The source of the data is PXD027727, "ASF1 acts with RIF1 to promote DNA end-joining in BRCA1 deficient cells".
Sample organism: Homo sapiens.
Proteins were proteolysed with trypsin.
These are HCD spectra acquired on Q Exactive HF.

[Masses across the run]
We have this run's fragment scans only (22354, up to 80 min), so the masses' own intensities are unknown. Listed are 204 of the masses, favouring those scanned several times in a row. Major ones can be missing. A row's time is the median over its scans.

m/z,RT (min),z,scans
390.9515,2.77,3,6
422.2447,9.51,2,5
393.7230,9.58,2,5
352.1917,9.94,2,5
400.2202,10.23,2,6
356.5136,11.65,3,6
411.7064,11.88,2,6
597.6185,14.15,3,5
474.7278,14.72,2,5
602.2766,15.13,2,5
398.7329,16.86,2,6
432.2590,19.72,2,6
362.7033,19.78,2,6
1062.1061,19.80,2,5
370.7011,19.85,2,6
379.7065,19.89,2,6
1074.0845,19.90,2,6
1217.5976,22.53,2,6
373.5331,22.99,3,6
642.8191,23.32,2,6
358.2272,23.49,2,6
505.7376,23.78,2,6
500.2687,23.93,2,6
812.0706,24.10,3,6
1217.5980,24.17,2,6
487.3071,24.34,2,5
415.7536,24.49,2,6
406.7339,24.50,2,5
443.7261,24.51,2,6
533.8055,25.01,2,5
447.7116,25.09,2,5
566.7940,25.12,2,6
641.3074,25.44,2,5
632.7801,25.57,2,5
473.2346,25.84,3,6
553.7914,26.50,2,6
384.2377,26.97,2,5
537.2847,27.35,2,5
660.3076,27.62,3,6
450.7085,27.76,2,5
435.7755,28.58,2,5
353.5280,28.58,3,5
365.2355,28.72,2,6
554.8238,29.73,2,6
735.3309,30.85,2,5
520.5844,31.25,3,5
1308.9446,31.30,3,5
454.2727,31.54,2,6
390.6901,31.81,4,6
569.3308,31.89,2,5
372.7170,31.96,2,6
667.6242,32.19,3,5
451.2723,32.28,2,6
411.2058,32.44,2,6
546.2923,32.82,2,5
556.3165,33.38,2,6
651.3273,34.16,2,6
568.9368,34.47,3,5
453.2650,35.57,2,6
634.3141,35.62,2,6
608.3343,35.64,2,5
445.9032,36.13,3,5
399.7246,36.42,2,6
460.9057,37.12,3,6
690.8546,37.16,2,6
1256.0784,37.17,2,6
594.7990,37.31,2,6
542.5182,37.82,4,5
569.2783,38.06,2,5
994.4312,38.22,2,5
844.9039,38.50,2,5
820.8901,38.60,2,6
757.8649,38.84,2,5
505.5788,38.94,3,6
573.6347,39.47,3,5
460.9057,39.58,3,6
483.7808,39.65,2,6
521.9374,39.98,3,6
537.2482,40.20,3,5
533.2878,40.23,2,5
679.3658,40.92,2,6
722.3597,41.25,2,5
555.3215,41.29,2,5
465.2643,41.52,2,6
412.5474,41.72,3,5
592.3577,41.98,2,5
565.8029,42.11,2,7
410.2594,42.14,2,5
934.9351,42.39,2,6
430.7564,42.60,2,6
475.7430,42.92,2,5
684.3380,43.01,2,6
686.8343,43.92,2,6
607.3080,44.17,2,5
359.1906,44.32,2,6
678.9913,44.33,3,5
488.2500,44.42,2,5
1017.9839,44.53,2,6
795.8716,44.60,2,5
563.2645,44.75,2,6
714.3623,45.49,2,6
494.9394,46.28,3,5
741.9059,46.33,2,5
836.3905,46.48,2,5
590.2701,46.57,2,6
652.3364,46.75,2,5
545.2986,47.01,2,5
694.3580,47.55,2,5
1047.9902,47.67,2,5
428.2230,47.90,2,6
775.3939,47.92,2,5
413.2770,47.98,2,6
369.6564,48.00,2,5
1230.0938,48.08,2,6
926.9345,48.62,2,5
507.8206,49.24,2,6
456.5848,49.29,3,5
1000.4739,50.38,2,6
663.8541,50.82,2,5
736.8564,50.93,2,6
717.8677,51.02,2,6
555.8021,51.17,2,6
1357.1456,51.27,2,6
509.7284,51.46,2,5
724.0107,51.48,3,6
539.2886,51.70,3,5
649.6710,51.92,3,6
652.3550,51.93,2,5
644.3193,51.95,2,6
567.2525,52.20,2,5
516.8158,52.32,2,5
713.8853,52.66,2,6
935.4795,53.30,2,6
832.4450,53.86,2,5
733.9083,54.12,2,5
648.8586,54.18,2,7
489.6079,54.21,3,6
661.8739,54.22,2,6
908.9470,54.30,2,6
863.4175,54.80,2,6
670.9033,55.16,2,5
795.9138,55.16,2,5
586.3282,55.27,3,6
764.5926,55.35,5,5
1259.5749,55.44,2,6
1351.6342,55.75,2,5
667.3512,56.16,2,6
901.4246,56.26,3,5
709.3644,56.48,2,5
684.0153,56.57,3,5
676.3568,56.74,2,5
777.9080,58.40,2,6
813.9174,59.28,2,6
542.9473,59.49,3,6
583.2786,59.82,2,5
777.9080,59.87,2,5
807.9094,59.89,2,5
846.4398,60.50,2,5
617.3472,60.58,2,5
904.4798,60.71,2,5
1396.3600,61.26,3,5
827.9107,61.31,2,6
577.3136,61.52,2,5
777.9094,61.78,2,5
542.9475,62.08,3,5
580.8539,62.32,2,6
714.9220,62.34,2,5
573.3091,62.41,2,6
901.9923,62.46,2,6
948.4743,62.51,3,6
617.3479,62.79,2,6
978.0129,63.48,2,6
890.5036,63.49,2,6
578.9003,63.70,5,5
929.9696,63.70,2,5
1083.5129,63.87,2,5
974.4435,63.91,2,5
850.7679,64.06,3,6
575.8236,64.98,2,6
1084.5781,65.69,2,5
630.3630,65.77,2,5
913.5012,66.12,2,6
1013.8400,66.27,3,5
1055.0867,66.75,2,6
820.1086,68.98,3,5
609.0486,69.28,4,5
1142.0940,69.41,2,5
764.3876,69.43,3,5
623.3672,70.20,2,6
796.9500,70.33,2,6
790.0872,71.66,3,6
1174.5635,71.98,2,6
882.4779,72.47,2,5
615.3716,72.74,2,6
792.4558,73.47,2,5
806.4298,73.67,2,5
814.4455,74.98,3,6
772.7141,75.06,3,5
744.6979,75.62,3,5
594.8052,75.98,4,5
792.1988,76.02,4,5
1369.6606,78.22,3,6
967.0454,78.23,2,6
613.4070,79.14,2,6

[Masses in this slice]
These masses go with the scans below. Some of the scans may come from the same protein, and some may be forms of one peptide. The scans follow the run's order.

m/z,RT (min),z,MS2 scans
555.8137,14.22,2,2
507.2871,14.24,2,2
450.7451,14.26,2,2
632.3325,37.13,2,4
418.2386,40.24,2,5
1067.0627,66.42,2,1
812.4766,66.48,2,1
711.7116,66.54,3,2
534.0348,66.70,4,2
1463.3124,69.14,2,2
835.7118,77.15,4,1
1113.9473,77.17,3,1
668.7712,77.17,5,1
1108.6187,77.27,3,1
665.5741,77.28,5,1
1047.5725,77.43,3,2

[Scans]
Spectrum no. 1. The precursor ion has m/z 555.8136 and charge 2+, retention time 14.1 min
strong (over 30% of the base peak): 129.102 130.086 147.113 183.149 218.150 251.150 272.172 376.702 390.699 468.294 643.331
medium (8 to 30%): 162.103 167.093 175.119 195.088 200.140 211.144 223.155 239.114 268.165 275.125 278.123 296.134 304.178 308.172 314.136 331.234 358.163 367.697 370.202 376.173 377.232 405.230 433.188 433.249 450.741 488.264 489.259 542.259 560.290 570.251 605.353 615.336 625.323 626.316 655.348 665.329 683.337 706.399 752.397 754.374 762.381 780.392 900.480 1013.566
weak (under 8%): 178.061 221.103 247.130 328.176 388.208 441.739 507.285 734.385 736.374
Interpretation: PLGHTHHLAK
ID confidence: 0.99
Peak identities:
129.102,y1-H2O+
130.086,y1-NH3+
147.113,y1+
167.093,GH-CO internal
183.149,a2+
195.088,GH internal
200.140,y2-H2O+
211.144,b2+
218.150,y2+
221.103,HT-H2O internal
223.155,HL-CO internal
239.114,HT internal
247.130,HH-CO internal
251.150,HL internal
268.165,b3+
275.125,HH internal
278.123,GHT-H2O internal
296.134,GHT internal
308.172,LGH internal
331.234,y3+
358.163,HTH-H2O internal
376.173,HTH internal
388.208,HHL internal
390.699,b7++
441.739,y8-H2O++
450.741,y8++
468.294,y4+
488.264,b5-H2O+
489.259,THHL internal
507.285,y9++
605.353,y5+
615.336,a6+
625.323,b6-H2O+
643.331,b6+
706.399,y6+
752.397,a7+
762.381,b7-H2O+
780.392,b7+
900.480,y8+
1013.566,y9+

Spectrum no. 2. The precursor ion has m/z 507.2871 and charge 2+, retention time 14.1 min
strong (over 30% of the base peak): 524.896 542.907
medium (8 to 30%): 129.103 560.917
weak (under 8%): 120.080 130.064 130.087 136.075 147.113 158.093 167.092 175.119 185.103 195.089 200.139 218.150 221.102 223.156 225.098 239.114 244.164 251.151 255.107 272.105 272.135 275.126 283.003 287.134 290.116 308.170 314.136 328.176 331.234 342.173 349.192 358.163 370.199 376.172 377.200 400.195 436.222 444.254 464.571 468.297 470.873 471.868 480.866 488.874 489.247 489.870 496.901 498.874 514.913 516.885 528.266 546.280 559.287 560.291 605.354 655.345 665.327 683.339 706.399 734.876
Against scan 1, this peptide measures about 97.05 Da lighter. Recurring here: scan 1's y1+, y2+, y3+, y4+, y5+ and y6+. Shifted by that mass, divided by the ion's charge: scan 1's b6+ to 546.280 (b5+ here), b7+ to 683.339 (b6+ here), b7++ to 342.173 (b6++ here).
Interpretation: LGHTHHLAK
ID confidence: 0.90
Peak identities:
129.103,y1-H2O+
130.087,y1-NH3+
147.113,y1+
200.139,y2-H2O+
218.150,y2+
308.170,b3+
331.234,y3+
342.173,b6++
468.297,y4+
528.266,b5-H2O+
546.280,b5+
605.354,y5+
655.345,a6+
665.327,b6-H2O+
683.339,b6+
706.399,y6+

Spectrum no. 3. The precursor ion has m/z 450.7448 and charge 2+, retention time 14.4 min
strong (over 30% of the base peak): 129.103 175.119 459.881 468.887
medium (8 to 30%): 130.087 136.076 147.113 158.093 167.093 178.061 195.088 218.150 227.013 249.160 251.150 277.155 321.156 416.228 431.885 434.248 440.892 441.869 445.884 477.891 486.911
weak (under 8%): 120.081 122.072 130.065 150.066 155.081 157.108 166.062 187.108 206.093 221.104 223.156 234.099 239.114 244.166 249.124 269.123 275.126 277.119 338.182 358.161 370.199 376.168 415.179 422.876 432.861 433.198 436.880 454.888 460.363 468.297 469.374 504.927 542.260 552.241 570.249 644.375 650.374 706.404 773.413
Against scan 2, this peptide measures about 113.08 Da lighter. Shared peaks include that scan's y1+, y2+, y4+ and y6+. Shifted by that mass: scan 2's b3+ to 195.088 (b2+ here), b5+ to 433.198 (b4+ here), b6+ to 570.249 (b5+ here).
Interpretation: GHTHHLAK
ID confidence: 0.70
Competing matches: something else [0.30]
Peak identities:
129.103,y1-H2O+
130.087,y1-NH3+
147.113,y1+
167.093,a2+
195.088,b2+
218.150,y2+
415.179,b4-H2O+
433.198,b4+
468.297,y4+
542.260,a5+
552.241,b5-H2O+
570.249,b5+
706.404,y6+

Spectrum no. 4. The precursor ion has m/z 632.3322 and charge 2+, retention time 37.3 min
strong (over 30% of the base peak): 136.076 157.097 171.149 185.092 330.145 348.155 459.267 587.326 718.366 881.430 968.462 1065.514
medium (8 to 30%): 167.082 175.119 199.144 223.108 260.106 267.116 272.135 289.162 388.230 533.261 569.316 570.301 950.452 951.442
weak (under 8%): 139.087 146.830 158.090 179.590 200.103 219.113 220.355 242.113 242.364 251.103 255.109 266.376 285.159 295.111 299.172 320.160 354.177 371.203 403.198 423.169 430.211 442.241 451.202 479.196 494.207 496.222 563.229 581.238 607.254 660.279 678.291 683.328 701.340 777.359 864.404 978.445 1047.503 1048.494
Interpretation: VVPSYMQAVNR
ID confidence: 0.99
Peak identities:
136.076,immonium Y
157.097,PS-CO internal
158.090,y1-NH3+
167.082,PS-H2O internal
171.149,a2+
175.119,y1+
185.092,PS internal
199.144,b2+
200.103,QA internal
223.108,SY-CO internal
251.103,SY internal
260.106,MQ internal
267.116,YM-CO internal
272.135,y2-NH3+
289.162,y2+
295.111,YM internal
299.172,QAV internal
330.145,PSY-H2O internal
348.155,PSY internal
371.203,y3-NH3+
388.230,y3+
423.169,YMQ internal
430.211,MQAV internal
442.241,y4-NH3+
459.267,y4+
479.196,PSYM internal
494.207,YMQA internal
533.261,y9++
570.301,y5-NH3+
587.326,y5+
607.254,PSYMQ internal
678.291,PSYMQA internal
701.340,y6-NH3+
718.366,y6+
864.404,y7-NH3+
881.430,y7+
950.452,y8-H2O+
951.442,y8-NH3+
968.462,y8+
1047.503,y9-H2O+
1048.494,y9-NH3+
1065.514,y9+

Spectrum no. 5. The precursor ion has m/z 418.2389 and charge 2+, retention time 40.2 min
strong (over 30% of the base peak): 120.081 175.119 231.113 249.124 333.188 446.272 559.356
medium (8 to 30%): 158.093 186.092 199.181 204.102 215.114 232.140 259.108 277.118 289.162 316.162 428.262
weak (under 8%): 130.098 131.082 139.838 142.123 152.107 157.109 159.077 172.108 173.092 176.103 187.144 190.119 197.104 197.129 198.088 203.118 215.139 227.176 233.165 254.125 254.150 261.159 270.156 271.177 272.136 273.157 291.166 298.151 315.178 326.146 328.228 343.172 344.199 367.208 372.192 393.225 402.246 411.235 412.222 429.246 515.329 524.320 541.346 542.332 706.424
Interpretation: EFLLTGR
ID confidence: 0.99
Peak identities:
120.081,immonium F
131.082,TG-CO internal
157.109,y1-H2O+
158.093,y1-NH3+
159.077,TG internal
175.119,y1+
187.144,LT-CO internal
197.129,LT-H2O internal
199.181,LL-CO internal
215.114,y2-NH3+
215.139,LT internal
227.176,LL internal
232.140,y2+
233.165,FL-CO internal
249.124,a2+
259.108,b2-H2O+
261.159,FL internal
271.177,y5-H2O++
277.118,b2+
315.178,y3-H2O+
316.162,y3-NH3+
333.188,y3+
372.192,b3-H2O+
428.262,y4-H2O+
429.246,y4-NH3+
446.272,y4+
541.346,y5-H2O+
542.332,y5-NH3+
559.356,y5+
706.424,y6+

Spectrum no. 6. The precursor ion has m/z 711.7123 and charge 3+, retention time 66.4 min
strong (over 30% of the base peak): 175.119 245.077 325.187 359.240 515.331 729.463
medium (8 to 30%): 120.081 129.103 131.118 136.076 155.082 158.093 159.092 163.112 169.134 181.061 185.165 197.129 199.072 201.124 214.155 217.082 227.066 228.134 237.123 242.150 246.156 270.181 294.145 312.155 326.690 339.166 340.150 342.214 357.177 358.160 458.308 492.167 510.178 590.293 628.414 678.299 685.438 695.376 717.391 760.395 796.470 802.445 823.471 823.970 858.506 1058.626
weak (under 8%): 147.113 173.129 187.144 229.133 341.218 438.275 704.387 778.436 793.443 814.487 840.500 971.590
Interpretation: no peptide assigned

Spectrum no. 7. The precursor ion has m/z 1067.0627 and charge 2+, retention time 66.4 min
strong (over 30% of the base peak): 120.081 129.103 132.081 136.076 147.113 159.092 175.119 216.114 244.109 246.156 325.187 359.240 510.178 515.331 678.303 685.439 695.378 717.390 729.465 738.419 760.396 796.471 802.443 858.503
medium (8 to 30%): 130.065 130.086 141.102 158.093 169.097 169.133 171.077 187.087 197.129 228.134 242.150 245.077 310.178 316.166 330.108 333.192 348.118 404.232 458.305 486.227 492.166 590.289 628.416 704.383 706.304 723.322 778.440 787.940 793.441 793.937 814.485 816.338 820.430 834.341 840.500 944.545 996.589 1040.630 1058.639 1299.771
Interpretation: EDLQPVQIQSLETLGVLAR with an aluminium ion in place of three protons (+23.958 Da); the site is not settled
ID confidence: 0.90
Peak identities:
158.093,y1-NH3+
175.119,y1+
246.156,y2+
325.187,QPV internal
359.240,y3+
458.305,y4+
492.166,b4-H2O+
510.178,b4+
515.331,y5+
628.416,y6+
678.303,a6+
706.304,b6+
729.465,y7+
816.338,b7-H2O+
840.500,y8-H2O+
858.503,y8+
1040.630,y10-H2O+
1058.639,y10+
1299.771,y12+

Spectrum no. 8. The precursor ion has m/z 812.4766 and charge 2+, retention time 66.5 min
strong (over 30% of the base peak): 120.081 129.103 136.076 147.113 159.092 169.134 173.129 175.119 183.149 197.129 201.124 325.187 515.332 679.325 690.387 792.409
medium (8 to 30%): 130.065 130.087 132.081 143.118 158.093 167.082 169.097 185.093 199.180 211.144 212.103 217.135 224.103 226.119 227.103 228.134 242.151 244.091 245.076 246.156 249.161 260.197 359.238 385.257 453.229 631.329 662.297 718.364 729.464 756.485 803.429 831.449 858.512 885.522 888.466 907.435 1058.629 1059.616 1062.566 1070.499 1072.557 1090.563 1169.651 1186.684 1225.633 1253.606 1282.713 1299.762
Against scan 7, this peptide measures about 509.17 Da lighter. Shared peaks include scan 7's y1+, y2+, y3+, y5+, y7+, y8+, y10+ and y12+. Shifted by that mass: that scan's b6+ to 197.129 (b2+ here).
Interpretation: PVQIQSLETLGVLAR
ID confidence: 0.99
Peak identities:
158.093,y1-NH3+
169.134,a2+
175.119,y1+
197.129,b2+
246.156,y2+
325.187,b3+
359.238,y3+
515.332,y5+
729.464,y7+
858.512,y8+
1058.629,y10+
1169.651,y11-NH3+
1186.684,y11+
1299.762,y12+

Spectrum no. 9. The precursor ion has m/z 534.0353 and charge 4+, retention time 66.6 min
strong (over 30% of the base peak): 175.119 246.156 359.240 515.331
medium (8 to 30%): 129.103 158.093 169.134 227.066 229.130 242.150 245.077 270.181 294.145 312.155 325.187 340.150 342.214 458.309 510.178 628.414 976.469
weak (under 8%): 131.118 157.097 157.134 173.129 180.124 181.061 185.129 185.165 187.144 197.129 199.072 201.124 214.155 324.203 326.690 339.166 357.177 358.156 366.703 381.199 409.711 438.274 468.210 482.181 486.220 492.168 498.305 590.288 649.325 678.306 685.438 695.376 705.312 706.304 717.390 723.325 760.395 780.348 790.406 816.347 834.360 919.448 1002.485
Interpretation: no peptide assigned

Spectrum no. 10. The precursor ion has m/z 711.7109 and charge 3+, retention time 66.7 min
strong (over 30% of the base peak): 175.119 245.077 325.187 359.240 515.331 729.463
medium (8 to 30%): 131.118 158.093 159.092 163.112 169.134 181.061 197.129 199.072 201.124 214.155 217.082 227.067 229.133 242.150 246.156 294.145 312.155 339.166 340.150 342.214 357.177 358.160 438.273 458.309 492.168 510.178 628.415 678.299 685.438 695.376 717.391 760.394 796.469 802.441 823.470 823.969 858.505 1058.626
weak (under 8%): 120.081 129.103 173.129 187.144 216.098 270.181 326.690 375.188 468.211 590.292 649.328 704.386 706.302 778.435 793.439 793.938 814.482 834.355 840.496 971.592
The same neutral mass and time as scan 7, whose y2+, y3+, y4+, y5+, y6+, y7+, y8+ and y10+ recur. So this is probably the same peptide, though this scan can't settle it alone.
Interpretation: not identified

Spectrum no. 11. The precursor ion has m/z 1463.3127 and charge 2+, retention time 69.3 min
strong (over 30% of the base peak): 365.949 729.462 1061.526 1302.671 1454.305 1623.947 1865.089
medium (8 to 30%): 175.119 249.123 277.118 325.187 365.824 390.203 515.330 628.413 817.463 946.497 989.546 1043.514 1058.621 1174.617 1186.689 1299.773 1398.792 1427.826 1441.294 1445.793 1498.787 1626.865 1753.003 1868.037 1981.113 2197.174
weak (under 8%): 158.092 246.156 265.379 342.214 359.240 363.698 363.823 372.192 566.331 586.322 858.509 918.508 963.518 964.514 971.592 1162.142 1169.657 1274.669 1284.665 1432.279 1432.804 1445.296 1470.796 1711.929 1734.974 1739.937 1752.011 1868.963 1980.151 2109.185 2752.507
Compared with scan 8, this peptide measures about 1301.67 Da heavier. The peaks in common include that scan's y2+, y3+, y5+, y7+, y8+, y10+, y11+ and y12+. Shifted by that mass: that scan's b2+ to 1498.787 (b13+ here), b3+ to 1626.865 (b14+ here).
Interpretation: EFLLTGREDLQPVQIQSLETLGVLAR
ID confidence: 0.99
Peak identities:
158.092,y1-NH3+
175.119,y1+
246.156,y2+
249.123,a2+
277.118,b2+
325.187,QPV internal
342.214,y3-NH3+
359.240,y3+
372.192,b3-H2O+
390.203,b3+
515.330,y5+
566.331,PVQIQ internal
586.322,b5-H2O+
628.413,y6+
729.462,y7+
817.463,b7+
858.509,y8+
918.508,a8+
946.497,b8+
971.592,y9+
1043.514,b9-H2O+
1058.621,y10+
1061.526,b9+
1169.657,y11-NH3+
1174.617,b10+
1186.689,y11+
1274.669,a11+
1284.665,b11-H2O+
1299.773,y12+
1302.671,b11+
1398.792,y25++
1427.826,y13+
1454.305,precursor-H2O++
1470.796,a13+
1498.787,b13+
1623.947,y15+
1626.865,b14+
1734.974,y16-NH3+
1739.937,b15+
1752.011,y16+
1753.003,y16+ M+1
1865.089,y17+
1980.151,y18+
2109.185,y19+
2197.174,b19+

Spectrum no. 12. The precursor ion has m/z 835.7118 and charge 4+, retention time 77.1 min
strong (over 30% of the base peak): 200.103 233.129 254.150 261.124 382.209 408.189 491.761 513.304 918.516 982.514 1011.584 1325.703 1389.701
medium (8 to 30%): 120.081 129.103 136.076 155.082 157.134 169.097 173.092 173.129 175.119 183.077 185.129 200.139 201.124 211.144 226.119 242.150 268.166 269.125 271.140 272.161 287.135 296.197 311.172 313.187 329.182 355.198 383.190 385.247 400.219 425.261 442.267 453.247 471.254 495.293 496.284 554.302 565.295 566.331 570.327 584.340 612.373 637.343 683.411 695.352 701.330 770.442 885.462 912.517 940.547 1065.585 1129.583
Interpretation: AKELAVSALGAIATAAQASLLPYFPAIM[Oxidation]EHLR
ID confidence: 0.99
Peak identities:
120.081,immonium F
136.076,immonium Y
175.119,y1+
200.139,b2+
242.150,ALG internal
254.150,SAL-H2O internal
269.125,QAS-H2O internal
271.140,AAQ internal
272.161,SAL internal
287.135,QAS internal
311.172,b3-H2O+
313.187,ALGA internal
329.182,b3+
385.247,ASLL internal
400.219,QASL internal
408.189,PYF internal
425.261,y3+
442.267,b4+
491.761,y8++
495.293,b5-H2O+
513.304,b5+
554.302,y4+
565.295,y9++
612.373,b6+
637.343,y5-CH4SO+
695.352,y11++
770.442,b8+
885.462,y7+
918.516,y8-CH4SO+
940.547,b10+
982.514,y8+
1011.584,b11+
1065.585,y9-CH4SO+
1129.583,y9+
1325.703,y11-CH4SO+
1389.701,y11+

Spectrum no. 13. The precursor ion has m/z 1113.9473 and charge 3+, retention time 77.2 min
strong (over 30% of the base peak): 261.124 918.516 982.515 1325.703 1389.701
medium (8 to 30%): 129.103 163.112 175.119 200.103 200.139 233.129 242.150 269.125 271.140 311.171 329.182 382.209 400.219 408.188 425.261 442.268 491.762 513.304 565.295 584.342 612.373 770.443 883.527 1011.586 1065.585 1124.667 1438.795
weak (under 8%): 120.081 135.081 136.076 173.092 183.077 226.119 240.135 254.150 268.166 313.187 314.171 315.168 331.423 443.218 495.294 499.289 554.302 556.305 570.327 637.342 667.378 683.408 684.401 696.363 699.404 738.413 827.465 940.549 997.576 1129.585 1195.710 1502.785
The same neutral mass as scan 12, at another charge and at about the same time. Recurring here: that scan's y1+, y3+, y4+, y8+, y8++, y9+, y9++ and y11+.
Interpretation: AKELAVSALGAIATAAQASLLPYFPAIM[Oxidation]EHLR
ID confidence: 0.99
Peak identities:
120.081,immonium F
136.076,immonium Y
173.092,AT internal
175.119,y1+
200.103,AQ internal
200.139,b2+
233.129,PY-CO internal
242.150,ALG internal
261.124,PY internal
271.140,AAQ internal
311.171,b3-H2O+
313.187,ALGA internal
314.171,ELA internal
315.168,ATAA internal
329.182,b3+
400.219,QASL internal
425.261,y3+
442.268,b4+
491.762,y8++
495.294,b5-H2O+
513.304,b5+
554.302,y4+
565.295,y9++
612.373,b6+
637.342,y5-CH4SO+
684.401,b15++
699.404,b7+
770.443,b8+
883.527,b9+
918.516,y8-CH4SO+
940.549,b10+
982.515,y8+
1011.586,b11+
1065.585,y9-CH4SO+
1124.667,b12+
1129.585,y9+
1195.710,b13+
1325.703,y11-CH4SO+
1389.701,y11+
1438.795,y12-CH4SO+
1502.785,y12+

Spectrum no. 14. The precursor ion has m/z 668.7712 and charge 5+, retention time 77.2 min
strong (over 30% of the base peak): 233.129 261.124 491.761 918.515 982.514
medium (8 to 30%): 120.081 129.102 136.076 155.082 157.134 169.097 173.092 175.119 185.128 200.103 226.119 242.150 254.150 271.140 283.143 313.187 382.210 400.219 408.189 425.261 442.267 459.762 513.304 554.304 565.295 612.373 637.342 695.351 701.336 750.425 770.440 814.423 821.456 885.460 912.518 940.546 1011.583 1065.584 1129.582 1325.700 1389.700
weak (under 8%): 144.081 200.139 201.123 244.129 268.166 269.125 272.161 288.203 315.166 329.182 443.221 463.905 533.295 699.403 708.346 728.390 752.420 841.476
The same neutral mass as scan 13, in a different charge state and at about the same time. Recurring here: that scan's y1+, y3+, y4+, y8+, y8++, y9+, y9++ and y11+.
Interpretation: AKELAVSALGAIATAAQASLLPYFPAIM[Oxidation]EHLR
ID confidence: 0.99
Peak identities:
120.081,immonium F
136.076,immonium Y
155.082,AT-H2O internal
157.134,LA-CO internal
169.097,PA internal
173.092,AT internal
175.119,y1+
185.128,LA internal
200.103,AQ internal
200.139,b2+
201.123,SL internal
226.119,ATA-H2O internal
233.129,PY-CO internal
242.150,ALG internal
244.129,ATA internal
254.150,SAL-H2O internal
261.124,PY internal
271.140,AAQ internal
272.161,SAL internal
288.203,y2+
313.187,ALGA internal
315.166,ATAA internal
329.182,b3+
400.219,QASL internal
408.189,PYF internal
425.261,y3+
442.267,b4+
459.762,y8-CH4SO++
463.905,y11+++
491.761,y8++
513.304,b5+
533.295,y9-CH4SO++
554.304,y4+
565.295,y9++
612.373,b6+
637.342,y5-CH4SO+
695.351,y11++
699.403,b7+
701.336,y5+
750.425,y6-CH4SO+
770.440,b8+
814.423,y6+
885.460,y7+
918.515,y8-CH4SO+
940.546,b10+
982.514,y8+
1011.583,b11+
1065.584,y9-CH4SO+
1129.582,y9+
1325.700,y11-CH4SO+
1389.700,y11+

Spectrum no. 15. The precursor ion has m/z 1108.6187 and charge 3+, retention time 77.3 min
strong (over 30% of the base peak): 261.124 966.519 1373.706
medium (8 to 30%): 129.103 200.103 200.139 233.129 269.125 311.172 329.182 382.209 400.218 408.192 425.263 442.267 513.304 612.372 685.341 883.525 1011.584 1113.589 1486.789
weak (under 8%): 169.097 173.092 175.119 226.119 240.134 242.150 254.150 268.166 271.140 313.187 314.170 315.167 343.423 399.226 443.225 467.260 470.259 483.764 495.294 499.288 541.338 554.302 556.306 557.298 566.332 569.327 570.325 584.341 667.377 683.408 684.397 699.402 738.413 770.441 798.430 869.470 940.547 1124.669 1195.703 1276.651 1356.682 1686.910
Against scan 12, this peptide measures about 15.98 Da lighter. The peaks in common include scan 12's b5+, b6+, b8+, b10+, b11+, y1+, y3+ and y4+. Shifted by that mass, divided by the ion's charge: scan 12's y7+ to 869.470, y8+ to 966.519, y8++ to 483.764, y9+ to 1113.589, y9++ to 557.298.
Interpretation: AKELAVSALGAIATAAQASLLPYFPAIMEHLR
ID confidence: 0.99
Peak identities:
169.097,PA internal
173.092,AT internal
175.119,y1+
200.103,AQ internal
200.139,b2+
233.129,PY-CO internal
242.150,ALG internal
261.124,PY internal
271.140,AAQ internal
311.172,b3-H2O+
313.187,ALGA internal
314.170,ELA internal
315.167,ATAA internal
329.182,b3+
400.218,QASL internal
408.192,PYF internal
425.263,y3+
442.267,b4+
483.764,y8++
495.294,b5-H2O+
513.304,b5+
554.302,y4+
557.298,y9++
612.372,b6+
684.397,b15++
685.341,y5+
699.402,b7+
770.441,b8+
798.430,y6+
869.470,y7+
883.525,b9+
940.547,b10+
966.519,y8+
1011.584,b11+
1113.589,y9+
1124.669,b12+
1195.703,b13+
1276.651,y10+
1356.682,y11-NH3+
1373.706,y11+
1486.789,y12+
1686.910,y14+

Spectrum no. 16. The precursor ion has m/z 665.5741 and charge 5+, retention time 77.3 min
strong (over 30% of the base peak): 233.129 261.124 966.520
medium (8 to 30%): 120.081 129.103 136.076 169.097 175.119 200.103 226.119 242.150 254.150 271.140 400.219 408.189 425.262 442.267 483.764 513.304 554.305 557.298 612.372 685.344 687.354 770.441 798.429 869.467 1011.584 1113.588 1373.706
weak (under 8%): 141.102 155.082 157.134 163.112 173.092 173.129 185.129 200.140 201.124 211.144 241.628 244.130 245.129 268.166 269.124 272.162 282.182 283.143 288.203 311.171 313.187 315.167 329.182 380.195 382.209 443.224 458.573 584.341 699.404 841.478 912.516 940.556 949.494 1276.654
Same neutral mass as scan 15, in a different charge state and at about the same time. Shared peaks include that scan's y6+, y7+, y8+, y8++, y9+, y9++, y10+ and y11+.
Interpretation: AKELAVSALGAIATAAQASLLPYFPAIMEHLR
ID confidence: 0.99
Peak identities:
120.081,immonium F
136.076,immonium Y
141.102,PA-CO internal
155.082,AT-H2O internal
157.134,LA-CO internal
169.097,PA internal
173.092,AT internal
173.129,SL-CO internal
175.119,y1+
185.129,LA internal
200.103,AQ internal
200.140,b2+
201.124,SL internal
211.144,LP internal
226.119,ATA-H2O internal
233.129,PY-CO internal
242.150,ALG internal
244.130,ATA internal
245.129,FP internal
254.150,SAL-H2O internal
261.124,PY internal
271.140,AAQ internal
272.162,SAL internal
282.182,PAI internal
288.203,y2+
311.171,b3-H2O+
313.187,ALGA internal
315.167,ATAA internal
329.182,b3+
380.195,EHL internal
400.219,QASL internal
408.189,PYF internal
425.262,y3+
442.267,b4+
458.573,y11+++
483.764,y8++
513.304,b5+
554.305,y4+
557.298,y9++
612.372,b6+
685.344,y5+
687.354,y11++
699.404,b7+
770.441,b8+
798.429,y6+
869.467,y7+
949.494,y8-NH3+
966.520,y8+
1011.584,b11+
1113.588,y9+
1276.654,y10+
1373.706,y11+

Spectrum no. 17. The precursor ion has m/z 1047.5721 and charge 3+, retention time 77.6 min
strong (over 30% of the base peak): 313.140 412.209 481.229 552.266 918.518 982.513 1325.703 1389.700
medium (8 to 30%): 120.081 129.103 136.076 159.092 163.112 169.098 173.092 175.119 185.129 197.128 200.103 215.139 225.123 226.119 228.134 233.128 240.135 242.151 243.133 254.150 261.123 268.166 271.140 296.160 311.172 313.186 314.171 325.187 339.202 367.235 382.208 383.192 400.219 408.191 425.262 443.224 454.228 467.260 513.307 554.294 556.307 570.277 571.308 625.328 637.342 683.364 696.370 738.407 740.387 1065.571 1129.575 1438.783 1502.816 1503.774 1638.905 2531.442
Compared with scan 12, this peptide measures about 199.12 Da lighter. The peaks in common include scan 12's y1+, y3+, y8+, y9+ and y11+. Shifted by that mass: that scan's b5+ to 314.171 (b3+ here), b8+ to 571.308 (b6+ here).
Interpretation: ELAVSALGAIATAAQASLLPYFPAIM[Oxidation]EHLR
ID confidence: 0.90
Peak identities:
120.081,immonium F
136.076,immonium Y
175.119,y1+
215.139,a2+
225.123,b2-H2O+
242.151,ALG internal
243.133,b2+
271.140,AAQ internal
296.160,b3-H2O+
313.186,ALGA internal
314.171,b3+
400.219,QASL internal
408.191,PYF internal
425.262,y3+
571.308,b6+
637.342,y5-CH4SO+
918.518,y8-CH4SO+
982.513,y8+
1129.575,y9+
1325.703,y11-CH4SO+
1389.700,y11+
1438.783,b16+
1638.905,b18+

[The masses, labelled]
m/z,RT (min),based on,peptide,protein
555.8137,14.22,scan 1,PLGHTHHLAK,IPO4
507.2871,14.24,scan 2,LGHTHHLAK,IPO4
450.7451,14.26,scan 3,GHTHHLAK (uncertain),"IPO4, if the peptide is right"
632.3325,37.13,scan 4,VVPSYMQAVNR,IPO4
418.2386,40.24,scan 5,EFLLTGR,IPO4
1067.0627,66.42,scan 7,EDLQPVQIQSLETLGVLAR + an aluminium ion in place of three protons (+23.958 Da) (site open),IPO4
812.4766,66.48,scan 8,PVQIQSLETLGVLAR,IPO4
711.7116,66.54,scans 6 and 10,not assigned,-
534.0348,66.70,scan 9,not assigned,-
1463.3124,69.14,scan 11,EFLLTGREDLQPVQIQSLETLGVLAR,IPO4
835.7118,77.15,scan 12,AKELAVSALGAIATAAQASLLPYFPAIM[Oxidation]EHLR,IPO4
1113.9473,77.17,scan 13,AKELAVSALGAIATAAQASLLPYFPAIM[Oxidation]EHLR,IPO4
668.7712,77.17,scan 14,AKELAVSALGAIATAAQASLLPYFPAIM[Oxidation]EHLR,IPO4
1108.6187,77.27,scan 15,AKELAVSALGAIATAAQASLLPYFPAIMEHLR,IPO4
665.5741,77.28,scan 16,AKELAVSALGAIATAAQASLLPYFPAIMEHLR,IPO4
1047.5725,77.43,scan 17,ELAVSALGAIATAAQASLLPYFPAIM[Oxidation]EHLR,IPO4

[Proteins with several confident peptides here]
- Scans 1, 2, 4, 5, 7, 8, 11, 12, 13, 14, 15, 16 and 17: 9 peptides of Importin-4 (IPO4, Q8TEX9). These scans cover residues 448-457, 496-553 and 751-761 of its 1081 residues. Scan 3 may belong here too.